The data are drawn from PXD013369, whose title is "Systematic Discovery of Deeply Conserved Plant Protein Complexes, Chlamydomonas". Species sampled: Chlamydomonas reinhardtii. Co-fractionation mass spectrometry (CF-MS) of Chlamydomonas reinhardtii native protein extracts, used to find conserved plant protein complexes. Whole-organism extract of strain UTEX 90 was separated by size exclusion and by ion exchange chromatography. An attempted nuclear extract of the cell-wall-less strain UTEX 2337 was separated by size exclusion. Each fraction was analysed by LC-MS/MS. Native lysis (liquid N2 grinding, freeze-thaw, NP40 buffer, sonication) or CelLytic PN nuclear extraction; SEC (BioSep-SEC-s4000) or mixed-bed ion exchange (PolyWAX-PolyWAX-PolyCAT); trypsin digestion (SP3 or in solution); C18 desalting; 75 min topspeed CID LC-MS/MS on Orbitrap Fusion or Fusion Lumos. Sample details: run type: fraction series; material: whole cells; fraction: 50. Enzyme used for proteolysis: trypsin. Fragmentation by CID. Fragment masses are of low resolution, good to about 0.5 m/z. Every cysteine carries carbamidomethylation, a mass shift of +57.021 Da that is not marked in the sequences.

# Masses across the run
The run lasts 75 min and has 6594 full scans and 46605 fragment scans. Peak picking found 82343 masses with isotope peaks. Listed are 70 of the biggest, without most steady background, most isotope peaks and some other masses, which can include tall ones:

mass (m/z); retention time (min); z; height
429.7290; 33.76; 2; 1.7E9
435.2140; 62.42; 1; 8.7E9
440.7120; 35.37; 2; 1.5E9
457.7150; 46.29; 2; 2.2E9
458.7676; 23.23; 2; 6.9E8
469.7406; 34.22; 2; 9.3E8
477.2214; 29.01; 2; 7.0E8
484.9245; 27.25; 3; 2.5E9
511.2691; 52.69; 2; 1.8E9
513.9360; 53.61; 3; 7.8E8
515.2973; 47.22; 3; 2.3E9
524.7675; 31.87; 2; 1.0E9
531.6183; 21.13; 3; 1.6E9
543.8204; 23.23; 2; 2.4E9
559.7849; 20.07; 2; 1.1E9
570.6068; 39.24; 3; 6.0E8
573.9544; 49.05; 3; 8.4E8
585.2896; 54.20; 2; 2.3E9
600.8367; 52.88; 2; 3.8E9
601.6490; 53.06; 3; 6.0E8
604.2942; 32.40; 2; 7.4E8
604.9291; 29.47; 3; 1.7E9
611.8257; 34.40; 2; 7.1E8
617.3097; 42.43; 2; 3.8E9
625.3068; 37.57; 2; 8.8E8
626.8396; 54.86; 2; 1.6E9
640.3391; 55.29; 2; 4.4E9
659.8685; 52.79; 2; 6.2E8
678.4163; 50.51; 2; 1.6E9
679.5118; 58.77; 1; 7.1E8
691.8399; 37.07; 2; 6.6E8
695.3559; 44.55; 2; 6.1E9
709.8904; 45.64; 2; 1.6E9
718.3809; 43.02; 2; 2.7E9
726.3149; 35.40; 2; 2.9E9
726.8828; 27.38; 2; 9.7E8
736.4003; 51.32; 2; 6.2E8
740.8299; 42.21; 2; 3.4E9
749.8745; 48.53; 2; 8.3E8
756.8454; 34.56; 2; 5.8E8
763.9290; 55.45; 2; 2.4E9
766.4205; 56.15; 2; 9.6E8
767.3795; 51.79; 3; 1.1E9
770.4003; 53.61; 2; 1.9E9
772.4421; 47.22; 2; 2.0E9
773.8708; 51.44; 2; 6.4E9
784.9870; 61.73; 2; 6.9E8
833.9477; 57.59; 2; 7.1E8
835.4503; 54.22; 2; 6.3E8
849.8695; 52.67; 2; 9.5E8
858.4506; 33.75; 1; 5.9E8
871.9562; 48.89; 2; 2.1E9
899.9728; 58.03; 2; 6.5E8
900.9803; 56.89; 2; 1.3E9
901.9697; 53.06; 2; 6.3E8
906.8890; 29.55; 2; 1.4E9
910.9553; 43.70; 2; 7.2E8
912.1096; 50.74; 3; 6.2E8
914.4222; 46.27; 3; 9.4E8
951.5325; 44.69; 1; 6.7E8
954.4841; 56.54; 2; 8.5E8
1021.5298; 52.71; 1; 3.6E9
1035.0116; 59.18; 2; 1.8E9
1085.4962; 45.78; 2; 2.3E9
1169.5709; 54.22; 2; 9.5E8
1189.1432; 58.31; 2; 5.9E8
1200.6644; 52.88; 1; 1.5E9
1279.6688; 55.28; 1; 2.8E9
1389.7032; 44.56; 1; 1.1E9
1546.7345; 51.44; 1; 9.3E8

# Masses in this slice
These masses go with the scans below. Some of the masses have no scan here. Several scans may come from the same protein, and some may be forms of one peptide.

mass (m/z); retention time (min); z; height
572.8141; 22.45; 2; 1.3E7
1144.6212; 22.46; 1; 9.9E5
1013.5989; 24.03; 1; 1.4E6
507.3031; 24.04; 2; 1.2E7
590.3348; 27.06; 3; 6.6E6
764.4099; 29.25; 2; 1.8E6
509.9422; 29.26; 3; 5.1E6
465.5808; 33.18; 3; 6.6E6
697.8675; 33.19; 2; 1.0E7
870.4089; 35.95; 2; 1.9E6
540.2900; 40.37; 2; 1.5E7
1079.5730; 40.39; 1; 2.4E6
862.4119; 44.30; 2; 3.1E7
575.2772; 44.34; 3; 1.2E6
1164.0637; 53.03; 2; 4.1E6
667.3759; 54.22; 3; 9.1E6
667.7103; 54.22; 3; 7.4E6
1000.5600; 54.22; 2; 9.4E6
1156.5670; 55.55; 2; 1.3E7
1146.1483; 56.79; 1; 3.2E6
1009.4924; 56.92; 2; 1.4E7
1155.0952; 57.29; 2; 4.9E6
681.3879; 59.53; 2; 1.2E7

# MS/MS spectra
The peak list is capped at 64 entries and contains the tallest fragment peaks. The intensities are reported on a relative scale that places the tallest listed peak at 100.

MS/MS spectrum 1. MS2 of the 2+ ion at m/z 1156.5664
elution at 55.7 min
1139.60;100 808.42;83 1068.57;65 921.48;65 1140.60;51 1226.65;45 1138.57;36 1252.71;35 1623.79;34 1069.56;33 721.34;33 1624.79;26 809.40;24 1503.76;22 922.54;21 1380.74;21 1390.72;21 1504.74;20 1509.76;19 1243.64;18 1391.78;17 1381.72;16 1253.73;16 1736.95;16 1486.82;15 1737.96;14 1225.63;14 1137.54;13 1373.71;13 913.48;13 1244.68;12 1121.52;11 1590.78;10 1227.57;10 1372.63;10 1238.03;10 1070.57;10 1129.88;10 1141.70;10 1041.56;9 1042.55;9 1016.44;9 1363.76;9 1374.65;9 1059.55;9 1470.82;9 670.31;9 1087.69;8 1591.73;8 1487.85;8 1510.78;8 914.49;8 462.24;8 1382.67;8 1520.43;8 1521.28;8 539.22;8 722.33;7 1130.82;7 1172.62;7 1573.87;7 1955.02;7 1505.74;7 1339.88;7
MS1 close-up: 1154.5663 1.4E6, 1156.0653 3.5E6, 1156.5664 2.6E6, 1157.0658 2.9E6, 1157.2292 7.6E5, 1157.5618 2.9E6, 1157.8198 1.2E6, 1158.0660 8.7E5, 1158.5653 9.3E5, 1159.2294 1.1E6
Fragment annotation: 462.24 y4 | 721.34 y7 +GSD | 808.42 y8 +S | 921.48 y9 +L | 1068.57 y10 +F | 1139.60 y11 +A | 1252.71 y12 +I | 1380.74 y13 +Q | 1509.76 y14 +E | 1623.79 y15 +N | 1736.95 y16 +L | 1955.02 y18 +SM | 1059.55 b9 | 1172.62 b10 +I | 1243.64 b11 +A | 1390.72 b12 +F | 1503.76 b13 +L | 1590.78 b14 +S | 1121.52 y11-H2O | 1363.76 y13-NH3 | 670.31 b6-H2O | 913.48 b8-H2O | 1041.56 b9-H2O | 1225.63 b11-H2O | 1226.65 b11-NH3 | 1372.63 b12-H2O | 1373.71 b12-NH3 | 1486.82 b13-NH3 | 1573.87 b14-NH3 | 722.33 y7 isotope | 809.40 y8 isotope | 922.54 y9 isotope | 1069.56 y10 isotope | 1140.60 y11 isotope | 1227.57 b11-NH3 isotope | 1244.68 b11 isotope | 1253.73 y12 isotope | 1374.65 b12-NH3 isotope | 1381.72 y13 isotope | 1391.78 b12 isotope | 1487.85 b13-NH3 isotope | 1504.74 b13 isotope | 1510.78 y14 isotope | 1591.73 b14 isotope | 1624.79 y15 isotope | 1737.96 y16 isotope
Putative peptide: EQVSMLNEQIAFLSGSDSSIR at M+1 - 0.99

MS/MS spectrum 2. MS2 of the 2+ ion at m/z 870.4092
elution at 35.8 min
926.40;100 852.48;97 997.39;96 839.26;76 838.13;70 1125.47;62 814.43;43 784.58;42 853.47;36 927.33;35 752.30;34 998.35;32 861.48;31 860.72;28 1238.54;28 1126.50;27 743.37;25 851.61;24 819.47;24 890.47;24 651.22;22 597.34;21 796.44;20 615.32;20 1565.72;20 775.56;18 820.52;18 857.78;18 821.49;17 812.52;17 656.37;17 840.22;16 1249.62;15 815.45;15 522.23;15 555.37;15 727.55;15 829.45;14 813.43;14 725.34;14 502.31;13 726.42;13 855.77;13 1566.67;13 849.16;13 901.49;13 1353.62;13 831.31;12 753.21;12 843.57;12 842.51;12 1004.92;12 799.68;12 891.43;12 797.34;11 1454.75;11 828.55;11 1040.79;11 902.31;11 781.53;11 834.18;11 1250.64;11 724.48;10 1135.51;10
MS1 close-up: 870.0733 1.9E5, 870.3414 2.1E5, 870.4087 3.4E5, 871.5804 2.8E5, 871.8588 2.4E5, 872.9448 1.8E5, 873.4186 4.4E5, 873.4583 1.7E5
Fragment annotation: 522.23 y4 | 651.22 y5 +E | 752.30 y6 +T | 839.26 y7 +S | 926.40 y8 +S | 997.39 y9 +A | 1125.47 y10 +Q | 1238.54 y11 +L | 1353.62 y12 +D | 1454.75 y13 +T | 784.58 y14++ +L | 502.31 b5 | 615.32 b6 +L | 743.37 b7 +Q | 814.43 b8 +A | 901.49 b9 +S | 1565.72 b15 | 597.34 b6-H2O | 725.34 b7-H2O | 796.44 b8-H2O | 861.48 parent-H2O++ | 753.21 y6 isotope | 815.45 b8 isotope | 840.22 y7 isotope | 927.33 y8 isotope | 998.35 y9 isotope | 1126.50 y10 isotope | 1566.67 b15 isotope
Putative peptide: TALTDLQASSTEM[+15.9949]AER - 0.99

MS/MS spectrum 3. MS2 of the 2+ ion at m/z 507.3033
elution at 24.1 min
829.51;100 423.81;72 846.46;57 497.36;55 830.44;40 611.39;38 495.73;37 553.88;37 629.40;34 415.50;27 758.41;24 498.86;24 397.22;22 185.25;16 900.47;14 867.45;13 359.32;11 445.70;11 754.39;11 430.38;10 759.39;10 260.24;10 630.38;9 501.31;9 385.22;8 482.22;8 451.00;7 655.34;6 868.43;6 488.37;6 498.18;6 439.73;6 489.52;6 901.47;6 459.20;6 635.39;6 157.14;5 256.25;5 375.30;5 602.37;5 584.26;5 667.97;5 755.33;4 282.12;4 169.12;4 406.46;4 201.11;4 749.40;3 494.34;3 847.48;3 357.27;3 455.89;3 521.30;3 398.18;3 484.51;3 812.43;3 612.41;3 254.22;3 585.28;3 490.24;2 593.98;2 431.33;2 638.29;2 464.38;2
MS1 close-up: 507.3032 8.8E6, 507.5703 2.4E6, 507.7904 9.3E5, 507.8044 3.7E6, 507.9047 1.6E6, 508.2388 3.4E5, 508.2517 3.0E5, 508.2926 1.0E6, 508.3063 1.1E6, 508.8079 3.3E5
Fragment annotation: 260.24 y2 +IK | 359.32 y3 +V | 430.38 y4 +A | 501.31 y5 +A | 629.40 y6 +Q | 758.41 y7 +E | 829.51 y8 +A | 415.50 y8++ | 900.47 y9 +A | 185.25 b2 +LA | 256.25 b3 +A | 385.22 b4 +E | 584.26 b6 +QA | 655.34 b7 +A | 754.39 b8 +V | 867.45 b9 +I | 812.43 y8-NH3 | 638.29 b7-NH3 | 157.14 a2 | 357.27 a4 | 431.33 y4 isotope | 630.38 y6 isotope | 755.33 b8 isotope | 759.39 y7 isotope | 830.44 y8 isotope | 868.43 b9 isotope | 901.47 y9 isotope
Putative peptide: LAAEQAAVIK - 0.99

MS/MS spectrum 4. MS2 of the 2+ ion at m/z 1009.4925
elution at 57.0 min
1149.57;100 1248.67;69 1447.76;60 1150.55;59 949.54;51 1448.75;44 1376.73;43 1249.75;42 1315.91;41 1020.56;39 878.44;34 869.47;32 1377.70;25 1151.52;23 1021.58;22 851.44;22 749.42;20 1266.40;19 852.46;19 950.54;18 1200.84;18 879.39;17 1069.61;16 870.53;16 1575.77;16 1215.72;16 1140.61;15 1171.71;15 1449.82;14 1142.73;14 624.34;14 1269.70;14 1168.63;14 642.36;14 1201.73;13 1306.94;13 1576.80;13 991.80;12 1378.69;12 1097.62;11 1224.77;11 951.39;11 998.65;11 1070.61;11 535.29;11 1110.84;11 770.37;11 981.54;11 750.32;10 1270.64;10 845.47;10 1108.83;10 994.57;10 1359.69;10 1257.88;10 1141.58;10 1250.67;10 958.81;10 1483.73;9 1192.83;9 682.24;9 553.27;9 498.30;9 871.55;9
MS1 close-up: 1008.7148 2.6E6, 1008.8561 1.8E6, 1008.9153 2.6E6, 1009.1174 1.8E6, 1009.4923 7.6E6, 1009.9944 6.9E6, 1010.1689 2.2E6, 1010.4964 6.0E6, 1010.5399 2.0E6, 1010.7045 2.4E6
Fragment annotation: 535.29 y5 | 749.42 y7 +DV | 878.44 y8 +E | 949.54 y9 +A | 1020.56 y10 +A | 1149.57 y11 +E | 1248.67 y12 +V | 1376.73 y13 +Q | 1447.76 y14 +A | 1575.77 y15 +Q | 642.36 b6 | 770.37 b7 +Q | 869.47 b8 +V | 998.65 b9 +E | 1069.61 b10 +A | 1140.61 b11 +A | 1269.70 b12 +E | 1483.73 b14 +DV | 1359.69 y13-NH3 | 553.27 b5-H2O | 624.34 b6-H2O | 851.44 b8-H2O | 981.54 b9-NH3 | 750.32 y7 isotope | 870.53 b8 isotope | 879.39 y8 isotope | 950.54 y9 isotope | 1021.58 y10 isotope | 1070.61 b10 isotope | 1141.58 b11 isotope | 1150.55 y11 isotope | 1249.75 y12 isotope | 1270.64 b12 isotope | 1377.70 y13 isotope | 1448.75 y14 isotope | 1576.80 y15 isotope
Putative peptide: EAELQAQVEAAEDVMSGLK - 0.99

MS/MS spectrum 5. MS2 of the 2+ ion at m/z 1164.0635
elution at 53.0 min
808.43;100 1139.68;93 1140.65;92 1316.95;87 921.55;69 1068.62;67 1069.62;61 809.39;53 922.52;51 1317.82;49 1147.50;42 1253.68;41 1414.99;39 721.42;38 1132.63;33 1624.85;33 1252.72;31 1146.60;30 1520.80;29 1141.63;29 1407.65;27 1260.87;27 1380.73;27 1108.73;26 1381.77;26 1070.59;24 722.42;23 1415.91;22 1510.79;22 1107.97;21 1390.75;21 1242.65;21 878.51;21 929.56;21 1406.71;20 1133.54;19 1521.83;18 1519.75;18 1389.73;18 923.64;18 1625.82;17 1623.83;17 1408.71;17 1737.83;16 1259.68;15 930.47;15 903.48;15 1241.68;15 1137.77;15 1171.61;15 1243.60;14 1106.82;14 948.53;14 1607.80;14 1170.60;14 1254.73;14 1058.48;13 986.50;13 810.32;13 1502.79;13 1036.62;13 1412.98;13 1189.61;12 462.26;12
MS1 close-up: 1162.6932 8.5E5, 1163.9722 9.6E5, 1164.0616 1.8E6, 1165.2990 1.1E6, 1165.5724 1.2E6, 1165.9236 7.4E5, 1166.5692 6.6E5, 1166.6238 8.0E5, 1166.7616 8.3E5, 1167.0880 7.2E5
Fragment annotation: 462.26 y4 | 721.42 y7 +GSD | 808.43 y8 +S | 921.55 y9 +L | 1068.62 y10 +F | 1139.68 y11 +A | 1252.72 y12 +I | 1380.73 y13 +Q | 1623.83 y15 +NE | 1259.68 b11 | 1406.71 b12 +F | 1519.75 b13 +L | 903.48 y9-H2O | 929.56 b8-H2O | 1058.48 b9-NH3 | 1170.60 b10-H2O | 1171.61 b10-NH3 | 1241.68 b11-H2O | 1242.65 b11-NH3 | 1389.73 b12-NH3 | 1502.79 b13-NH3 | 722.42 y7 isotope | 809.39 y8 isotope | 922.52 y9 isotope | 1243.60 b11-NH3 isotope | 1381.77 y13 isotope
Putative peptide: EQVSM[+15.9949]LNEQIAFLSGSDSSIR - 0.90

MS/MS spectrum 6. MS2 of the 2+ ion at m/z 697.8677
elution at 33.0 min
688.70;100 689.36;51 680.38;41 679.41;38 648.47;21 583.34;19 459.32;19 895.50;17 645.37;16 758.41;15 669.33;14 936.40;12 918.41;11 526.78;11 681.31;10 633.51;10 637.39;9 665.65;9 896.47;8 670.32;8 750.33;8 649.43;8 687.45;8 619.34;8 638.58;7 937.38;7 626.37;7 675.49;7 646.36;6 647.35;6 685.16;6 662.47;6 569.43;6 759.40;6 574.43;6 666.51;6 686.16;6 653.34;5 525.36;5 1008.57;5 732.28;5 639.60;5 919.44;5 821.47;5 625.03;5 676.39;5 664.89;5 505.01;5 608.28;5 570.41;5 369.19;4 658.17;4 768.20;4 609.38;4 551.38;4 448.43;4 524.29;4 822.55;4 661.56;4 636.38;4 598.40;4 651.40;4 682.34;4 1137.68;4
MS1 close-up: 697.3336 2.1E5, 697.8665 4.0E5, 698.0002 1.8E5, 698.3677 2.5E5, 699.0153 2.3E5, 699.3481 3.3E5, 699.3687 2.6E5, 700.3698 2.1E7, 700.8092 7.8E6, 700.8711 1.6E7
Fragment annotation: 459.32 y4 | 574.43 y5 +D | 645.37 y6 +A | 758.41 y7 +L | 895.50 y8 +H | 1008.57 y9 +L | 1137.68 y10 +E | 633.51 y11++ +Q | 637.39 b5 | 750.33 b6 +L | 821.47 b7 +A | 936.40 b8 +D | 369.19 b3-H2O | 619.34 b5-H2O | 732.28 b6-H2O | 918.41 b8-H2O | 688.70 parent-H2O++ | 646.36 y6 isotope | 759.40 y7 isotope | 896.47 y8 isotope | 937.38 b8 isotope
Putative peptide: EQELHLADLQAK - 0.99

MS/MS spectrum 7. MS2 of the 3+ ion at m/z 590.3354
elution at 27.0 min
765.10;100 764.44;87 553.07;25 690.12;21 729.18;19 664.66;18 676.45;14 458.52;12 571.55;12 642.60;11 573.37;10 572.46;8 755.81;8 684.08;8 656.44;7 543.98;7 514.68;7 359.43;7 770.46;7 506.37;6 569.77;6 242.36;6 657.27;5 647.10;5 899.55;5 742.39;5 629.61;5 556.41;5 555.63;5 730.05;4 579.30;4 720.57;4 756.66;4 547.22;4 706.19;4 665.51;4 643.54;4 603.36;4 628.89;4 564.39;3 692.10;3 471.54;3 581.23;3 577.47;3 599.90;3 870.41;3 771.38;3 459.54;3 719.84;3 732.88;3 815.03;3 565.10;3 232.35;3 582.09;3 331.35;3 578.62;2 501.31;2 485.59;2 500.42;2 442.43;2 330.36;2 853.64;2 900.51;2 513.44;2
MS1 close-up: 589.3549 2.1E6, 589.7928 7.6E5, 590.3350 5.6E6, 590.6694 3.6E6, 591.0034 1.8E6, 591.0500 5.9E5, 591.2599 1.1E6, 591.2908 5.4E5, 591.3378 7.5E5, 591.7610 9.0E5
Fragment annotation: 359.43 y3 +ALR | 458.52 y4 +V | 571.55 y5 +L | 642.60 y6 +A | 664.66 y12++ | 729.18 y13++ +E | 764.44 y14++ +A | 553.07 y15+++ +K | 242.36 b2 +LK | 442.43 b4 +AE | 513.44 b5 +A | 500.42 b9++ | 564.39 b10++ +Q | 459.54 y4 isotope | 643.54 y6 isotope
Putative peptide: LKAEANDKEQALVALR - 0.99

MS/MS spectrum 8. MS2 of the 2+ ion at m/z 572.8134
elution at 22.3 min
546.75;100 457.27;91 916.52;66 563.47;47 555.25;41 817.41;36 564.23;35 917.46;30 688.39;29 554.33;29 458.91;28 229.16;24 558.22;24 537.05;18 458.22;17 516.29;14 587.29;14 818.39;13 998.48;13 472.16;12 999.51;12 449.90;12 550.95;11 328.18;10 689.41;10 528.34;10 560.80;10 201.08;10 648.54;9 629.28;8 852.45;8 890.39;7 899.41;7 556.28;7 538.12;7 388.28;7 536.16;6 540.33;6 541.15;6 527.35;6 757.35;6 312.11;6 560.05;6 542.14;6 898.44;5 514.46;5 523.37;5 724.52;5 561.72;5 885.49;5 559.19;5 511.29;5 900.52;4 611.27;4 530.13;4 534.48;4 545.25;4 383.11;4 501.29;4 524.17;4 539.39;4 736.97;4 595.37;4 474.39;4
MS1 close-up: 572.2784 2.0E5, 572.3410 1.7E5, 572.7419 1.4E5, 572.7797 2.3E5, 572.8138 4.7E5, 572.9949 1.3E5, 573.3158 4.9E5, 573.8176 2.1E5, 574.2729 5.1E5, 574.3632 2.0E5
Fragment annotation: 388.28 y3 +QLK | 516.29 y4 +Q | 587.29 y5 +A | 688.39 y6 +T | 817.41 y7 +E | 916.52 y8 +V | 458.91 y8++ | 523.37 y9++ +E | 229.16 b2 +VE | 328.18 b3 +V | 457.27 b4 +E | 558.22 b5 +T | 629.28 b6 +A | 757.35 b7 +Q | 885.49 b8 +Q | 998.48 b9 +L | 898.44 y8-H2O | 899.41 y8-NH3 | 449.90 y8-H2O++ | 540.33 b5-H2O | 611.27 b6-H2O | 201.08 a2 | 563.47 parent-H2O++ | 458.22 b4 isotope | 559.19 b5 isotope | 689.41 y6 isotope | 818.39 y7 isotope | 900.52 y8-NH3 isotope | 917.46 y8 isotope
Putative peptide: VEVETAQQLK - 0.99

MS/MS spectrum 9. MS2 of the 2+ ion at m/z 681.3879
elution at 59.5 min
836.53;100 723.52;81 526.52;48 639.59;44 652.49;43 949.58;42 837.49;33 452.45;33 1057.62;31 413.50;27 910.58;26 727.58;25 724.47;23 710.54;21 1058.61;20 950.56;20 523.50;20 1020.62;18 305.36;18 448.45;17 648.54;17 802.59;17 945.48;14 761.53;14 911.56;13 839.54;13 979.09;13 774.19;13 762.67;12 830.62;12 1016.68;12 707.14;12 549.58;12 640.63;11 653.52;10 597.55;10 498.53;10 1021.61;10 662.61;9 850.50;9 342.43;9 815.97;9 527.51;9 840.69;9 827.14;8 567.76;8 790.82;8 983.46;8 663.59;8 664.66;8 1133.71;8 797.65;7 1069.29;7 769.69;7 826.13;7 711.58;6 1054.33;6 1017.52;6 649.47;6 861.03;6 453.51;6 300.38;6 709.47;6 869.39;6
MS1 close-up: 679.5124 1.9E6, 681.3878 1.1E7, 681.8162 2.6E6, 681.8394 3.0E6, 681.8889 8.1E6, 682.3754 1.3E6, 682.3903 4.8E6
Fragment annotation: 305.36 y3 +SAK | 452.45 y4 +F | 523.50 y5 +A | 652.49 y6 +E | 723.52 y7 +A | 836.53 y8 +L | 949.58 y9 +I | 1020.62 y10 +A | 1133.71 y11 +L | 567.76 y11++ | 342.43 b3 +LDL | 413.50 b4 +A | 526.52 b5 +I | 639.59 b6 +L | 710.54 b7 +A | 839.54 b8 +E | 910.58 b9 +A | 1057.62 b10 +F | 498.53 a5 | 453.51 y4 isotope | 527.51 b5 isotope | 640.63 b6 isotope | 653.52 y6 isotope | 711.58 b7 isotope | 724.47 y7 isotope | 837.49 y8 isotope | 840.69 b8 isotope | 911.56 b9 isotope | 950.56 y9 isotope | 1021.61 y10 isotope | 1058.61 b10 isotope
Putative peptide: LDLAILAEAFSAK - 0.99

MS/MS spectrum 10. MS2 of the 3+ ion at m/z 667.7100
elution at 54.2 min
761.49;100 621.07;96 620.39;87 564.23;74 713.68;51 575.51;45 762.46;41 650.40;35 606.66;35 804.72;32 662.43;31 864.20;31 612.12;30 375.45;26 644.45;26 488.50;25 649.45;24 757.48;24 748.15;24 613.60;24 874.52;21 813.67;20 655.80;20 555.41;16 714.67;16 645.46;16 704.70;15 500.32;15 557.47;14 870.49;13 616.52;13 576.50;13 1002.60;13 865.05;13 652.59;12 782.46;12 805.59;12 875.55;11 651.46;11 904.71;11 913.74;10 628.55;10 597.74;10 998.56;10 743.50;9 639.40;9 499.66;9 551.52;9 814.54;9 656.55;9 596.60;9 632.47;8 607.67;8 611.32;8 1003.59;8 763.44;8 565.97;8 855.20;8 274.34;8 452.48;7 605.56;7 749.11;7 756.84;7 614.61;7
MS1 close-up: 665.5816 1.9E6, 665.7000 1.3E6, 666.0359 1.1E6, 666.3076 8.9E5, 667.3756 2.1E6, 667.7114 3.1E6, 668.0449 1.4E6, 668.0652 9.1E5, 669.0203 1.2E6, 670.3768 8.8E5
Fragment annotation: 274.34 y2 +VR | 375.45 y3 +T | 488.50 y4 +L | 575.51 y5 +S | 662.43 y6 +S | 761.49 y7 +V | 874.52 y8 +L | 1002.60 y9 +Q | 565.97 y10++ +Q | 500.32 b4 | 628.55 b5 +Q | 757.48 b6 +E | 870.49 b7 +L | 998.56 b8 +Q | 564.23 b9++ +Q | 620.39 b10++ +L | 713.68 b12++ +VS | 756.84 b13++ +S | 813.67 b14++ +L | 864.20 b15++ +T | 913.74 b16++ +V | 644.45 y6-H2O | 743.50 y7-H2O | 748.15 b13-H2O++ | 804.72 b14-H2O++ | 855.20 b15-H2O++ | 904.71 b16-H2O++ | 576.50 y5 isotope | 762.46 y7 isotope | 875.55 y8 isotope | 1003.59 y9 isotope
Putative peptide: LRTEQELQQLVSSLTVR at M+1 - 0.99

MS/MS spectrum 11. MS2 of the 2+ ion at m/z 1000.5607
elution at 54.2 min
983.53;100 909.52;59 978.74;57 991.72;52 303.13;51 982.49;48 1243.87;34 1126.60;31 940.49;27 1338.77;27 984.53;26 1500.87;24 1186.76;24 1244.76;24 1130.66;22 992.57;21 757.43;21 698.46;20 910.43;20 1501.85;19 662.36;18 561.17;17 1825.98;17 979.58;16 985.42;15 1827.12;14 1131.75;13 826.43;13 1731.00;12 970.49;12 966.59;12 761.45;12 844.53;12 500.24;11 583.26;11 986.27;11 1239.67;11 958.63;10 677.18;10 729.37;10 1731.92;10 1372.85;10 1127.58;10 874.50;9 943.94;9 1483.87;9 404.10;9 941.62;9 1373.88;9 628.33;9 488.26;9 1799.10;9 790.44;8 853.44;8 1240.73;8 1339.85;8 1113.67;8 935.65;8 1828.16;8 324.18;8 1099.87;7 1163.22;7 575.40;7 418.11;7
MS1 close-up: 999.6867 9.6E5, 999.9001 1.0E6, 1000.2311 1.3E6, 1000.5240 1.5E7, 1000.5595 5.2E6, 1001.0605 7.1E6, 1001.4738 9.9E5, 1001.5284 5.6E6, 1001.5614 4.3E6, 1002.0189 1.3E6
Fragment annotation: 488.26 y4 | 575.40 y5 +S | 662.36 y6 +S | 761.45 y7 +V | 874.50 y8 +L | 1130.66 y10 +QQ | 1243.87 y11 +L | 1372.85 y12 +E | 1500.87 y13 +Q | 1731.00 y15 +TE | 943.94 y16++ +R | 500.24 b4 | 628.33 b5 +Q | 757.43 b6 +E | 1126.60 b9 +LQQ | 1239.67 b10 +L | 1338.77 b11 +V | 1825.98 b16 | 1113.67 y10-NH3 | 1483.87 y13-NH3 | 853.44 b7-NH3 | 729.37 a6 | 991.72 parent-H2O++ | 1127.58 b9 isotope | 1131.75 y10 isotope | 1240.73 b10 isotope | 1244.76 y11 isotope | 1339.85 b11 isotope | 1373.88 y12 isotope | 1501.85 y13 isotope | 1731.92 y15 isotope | 1827.12 b16 isotope
Putative peptide: LRTEQELQQLVSSLTVR - 0.99

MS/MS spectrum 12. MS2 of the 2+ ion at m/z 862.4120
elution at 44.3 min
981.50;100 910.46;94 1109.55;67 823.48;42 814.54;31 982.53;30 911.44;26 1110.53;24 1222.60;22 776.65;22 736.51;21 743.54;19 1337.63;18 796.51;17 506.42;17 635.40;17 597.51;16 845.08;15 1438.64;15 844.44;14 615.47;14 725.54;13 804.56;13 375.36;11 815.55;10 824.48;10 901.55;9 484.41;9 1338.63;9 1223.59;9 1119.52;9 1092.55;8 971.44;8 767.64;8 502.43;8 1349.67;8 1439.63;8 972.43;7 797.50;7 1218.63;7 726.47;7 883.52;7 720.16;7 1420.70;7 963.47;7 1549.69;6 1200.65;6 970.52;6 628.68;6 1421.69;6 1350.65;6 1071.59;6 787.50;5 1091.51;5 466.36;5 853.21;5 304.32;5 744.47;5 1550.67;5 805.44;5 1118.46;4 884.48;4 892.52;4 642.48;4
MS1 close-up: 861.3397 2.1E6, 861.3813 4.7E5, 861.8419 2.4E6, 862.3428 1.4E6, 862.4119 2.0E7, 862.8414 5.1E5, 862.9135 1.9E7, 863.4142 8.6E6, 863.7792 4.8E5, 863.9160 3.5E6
Relative to scan 2, the neutral mass is about 15.99 Da lighter. The peaks in common include that scan's b5, b6, b7, b8 and b9. Moved by the same mass: that scan's b15 to 1549.69, y4 to 506.42, y5 to 635.40, y6 to 736.51, y7 to 823.48.
Fragment annotation: 304.32 y2 +ER | 375.36 y3 +A | 506.42 y4 +M | 635.40 y5 +E | 736.51 y6 +T | 823.48 y7 +S | 910.46 y8 +S | 981.50 y9 +A | 1109.55 y10 +Q | 1222.60 y11 +L | 1337.63 y12 +D | 1438.64 y13 +T | 720.16 y13++ | 776.65 y14++ +L | 502.43 b5 | 615.47 b6 +L | 743.54 b7 +Q | 814.54 b8 +A | 901.55 b9 +S | 1218.63 b12 +STE | 1349.67 b13 +M | 1549.69 b15 +AE | 892.52 y8-H2O | 963.47 y9-H2O | 1091.51 y10-H2O | 1092.55 y10-NH3 | 484.41 b5-H2O | 597.51 b6-H2O | 725.54 b7-H2O | 796.51 b8-H2O | 883.52 b9-H2O | 970.52 b10-H2O | 1071.59 b11-H2O | 1200.65 b12-H2O | 744.47 b7 isotope | 815.55 b8 isotope | 824.48 y7 isotope | 911.44 y8 isotope | 982.53 y9 isotope | 1110.53 y10 isotope | 1223.59 y11 isotope | 1338.63 y12 isotope | 1350.65 b13 isotope | 1439.63 y13 isotope | 1550.67 b15 isotope
Putative peptide: TALTDLQASSTEMAER - 0.99

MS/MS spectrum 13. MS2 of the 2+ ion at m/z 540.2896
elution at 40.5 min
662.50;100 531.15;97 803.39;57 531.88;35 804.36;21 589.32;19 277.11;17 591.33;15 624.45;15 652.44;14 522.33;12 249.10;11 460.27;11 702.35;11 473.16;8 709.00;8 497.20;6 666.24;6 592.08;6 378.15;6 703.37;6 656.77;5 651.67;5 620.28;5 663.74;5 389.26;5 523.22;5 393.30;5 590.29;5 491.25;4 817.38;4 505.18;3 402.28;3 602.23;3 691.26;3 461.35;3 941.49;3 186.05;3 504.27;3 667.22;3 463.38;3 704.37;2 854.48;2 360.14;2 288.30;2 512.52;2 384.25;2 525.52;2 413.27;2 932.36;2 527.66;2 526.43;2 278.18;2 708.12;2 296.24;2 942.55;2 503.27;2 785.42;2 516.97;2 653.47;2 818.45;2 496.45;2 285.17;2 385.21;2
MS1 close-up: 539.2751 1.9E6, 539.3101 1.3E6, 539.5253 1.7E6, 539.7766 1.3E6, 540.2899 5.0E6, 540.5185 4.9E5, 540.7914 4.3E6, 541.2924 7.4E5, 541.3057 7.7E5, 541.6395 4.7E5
Fragment annotation: 288.30 y2 +LR | 389.26 y3 +T | 460.27 y4 +A | 589.32 y5 +E | 702.35 y6 +L | 803.39 y7 +T | 402.28 y7++ | 277.11 b2 +FE | 378.15 b3 +T | 491.25 b4 +L | 620.28 b5 +E | 691.26 b6 +A | 785.42 y7-H2O | 360.14 b3-H2O | 473.16 b4-H2O | 602.23 b5-H2O | 249.10 a2 | 531.15 parent-H2O++ | 461.35 y4 isotope | 590.29 y5 isotope | 703.37 y6 isotope | 804.36 y7 isotope
Putative peptide: FETLEATLR - 0.99

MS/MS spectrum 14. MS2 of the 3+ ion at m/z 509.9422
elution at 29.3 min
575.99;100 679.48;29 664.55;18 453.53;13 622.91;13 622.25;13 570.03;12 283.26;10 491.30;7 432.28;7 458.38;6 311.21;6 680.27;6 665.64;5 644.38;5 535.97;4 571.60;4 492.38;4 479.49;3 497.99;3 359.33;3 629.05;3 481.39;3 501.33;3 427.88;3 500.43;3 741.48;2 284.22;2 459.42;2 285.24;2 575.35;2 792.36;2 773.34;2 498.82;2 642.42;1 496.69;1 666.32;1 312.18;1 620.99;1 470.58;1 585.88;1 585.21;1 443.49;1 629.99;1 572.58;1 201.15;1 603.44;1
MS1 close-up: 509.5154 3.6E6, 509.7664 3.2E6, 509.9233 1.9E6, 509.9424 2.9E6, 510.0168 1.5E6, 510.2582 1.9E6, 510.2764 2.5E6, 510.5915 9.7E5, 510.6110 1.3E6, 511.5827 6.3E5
Compared with scan 7, this peptide measures about 241.18 Da lighter. The peaks in common include scan 7's y3, y4, y5 and y12++.
Fragment annotation: 359.33 y3 +ALR | 458.38 y4 +V | 571.60 y5 +L | 629.05 y11++ | 664.55 y12++ +A | 501.33 b5 | 479.49 b9++ | 535.97 b10++ +L | 459.42 y4 isotope | 572.58 y5 isotope
Putative peptide: AEANDKEQALVALR - 0.99

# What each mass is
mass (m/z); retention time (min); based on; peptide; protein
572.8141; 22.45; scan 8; VEVETAQQLK; Uncharacterized protein (A0A2K3CQA7)
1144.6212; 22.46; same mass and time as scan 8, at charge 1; VEVETAQQLK; Uncharacterized protein (A0A2K3CQA7)
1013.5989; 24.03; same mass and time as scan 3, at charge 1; LAAEQAAVIK; Uncharacterized protein (A0A2K3CQA7)
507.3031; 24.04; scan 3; LAAEQAAVIK; Uncharacterized protein (A0A2K3CQA7)
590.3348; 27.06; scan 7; LKAEANDKEQALVALR; Uncharacterized protein (A0A2K3CQA7)
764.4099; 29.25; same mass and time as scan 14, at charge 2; AEANDKEQALVALR; Uncharacterized protein (A0A2K3CQA7)
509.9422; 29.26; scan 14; AEANDKEQALVALR; Uncharacterized protein (A0A2K3CQA7)
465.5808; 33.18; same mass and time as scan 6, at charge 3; EQELHLADLQAK; Uncharacterized protein (A0A2K3CQA7)
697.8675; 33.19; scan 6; EQELHLADLQAK; Uncharacterized protein (A0A2K3CQA7)
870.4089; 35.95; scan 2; TALTDLQASSTEM[+15.9949]AER; Uncharacterized protein (A0A2K3CQA7)
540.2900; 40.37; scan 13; FETLEATLR; Uncharacterized protein (A0A2K3CQA7)
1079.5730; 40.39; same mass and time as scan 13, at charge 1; FETLEATLR; Uncharacterized protein (A0A2K3CQA7)
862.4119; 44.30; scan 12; TALTDLQASSTEMAER; Uncharacterized protein (A0A2K3CQA7)
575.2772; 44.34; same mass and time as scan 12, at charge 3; TALTDLQASSTEMAER; Uncharacterized protein (A0A2K3CQA7)
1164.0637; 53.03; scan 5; EQVSM[+15.9949]LNEQIAFLSGSDSSIR; Uncharacterized protein (A0A2K3CQA7)
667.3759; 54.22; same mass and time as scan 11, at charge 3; LRTEQELQQLVSSLTVR; Uncharacterized protein (A0A2K3CQA7)
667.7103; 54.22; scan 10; LRTEQELQQLVSSLTVR at M+1; Uncharacterized protein (A0A2K3CQA7)
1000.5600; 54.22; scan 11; LRTEQELQQLVSSLTVR; Uncharacterized protein (A0A2K3CQA7)
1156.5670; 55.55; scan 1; EQVSMLNEQIAFLSGSDSSIR at M+1; Uncharacterized protein (A0A2K3CQA7)
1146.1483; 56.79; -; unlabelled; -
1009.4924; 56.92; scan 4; EAELQAQVEAAEDVMSGLK; Uncharacterized protein (A0A2K3CQA7)
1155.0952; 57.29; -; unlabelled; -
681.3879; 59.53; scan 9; LDLAILAEAFSAK; Uncharacterized protein (A0A2K3CQA7)

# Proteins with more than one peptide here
- Scans 1, 2, 3, 4, 5, 6, 7, 8, 9, 10, 11, 12, 13 and 14: 11 peptides of Uncharacterized protein (CHLRE_17g720450v5, A0A2K3CQA7). These scans cover residues 310-321, 333-365, 422-444, 462-505, 574-583 and 593-613 of its 996 residues.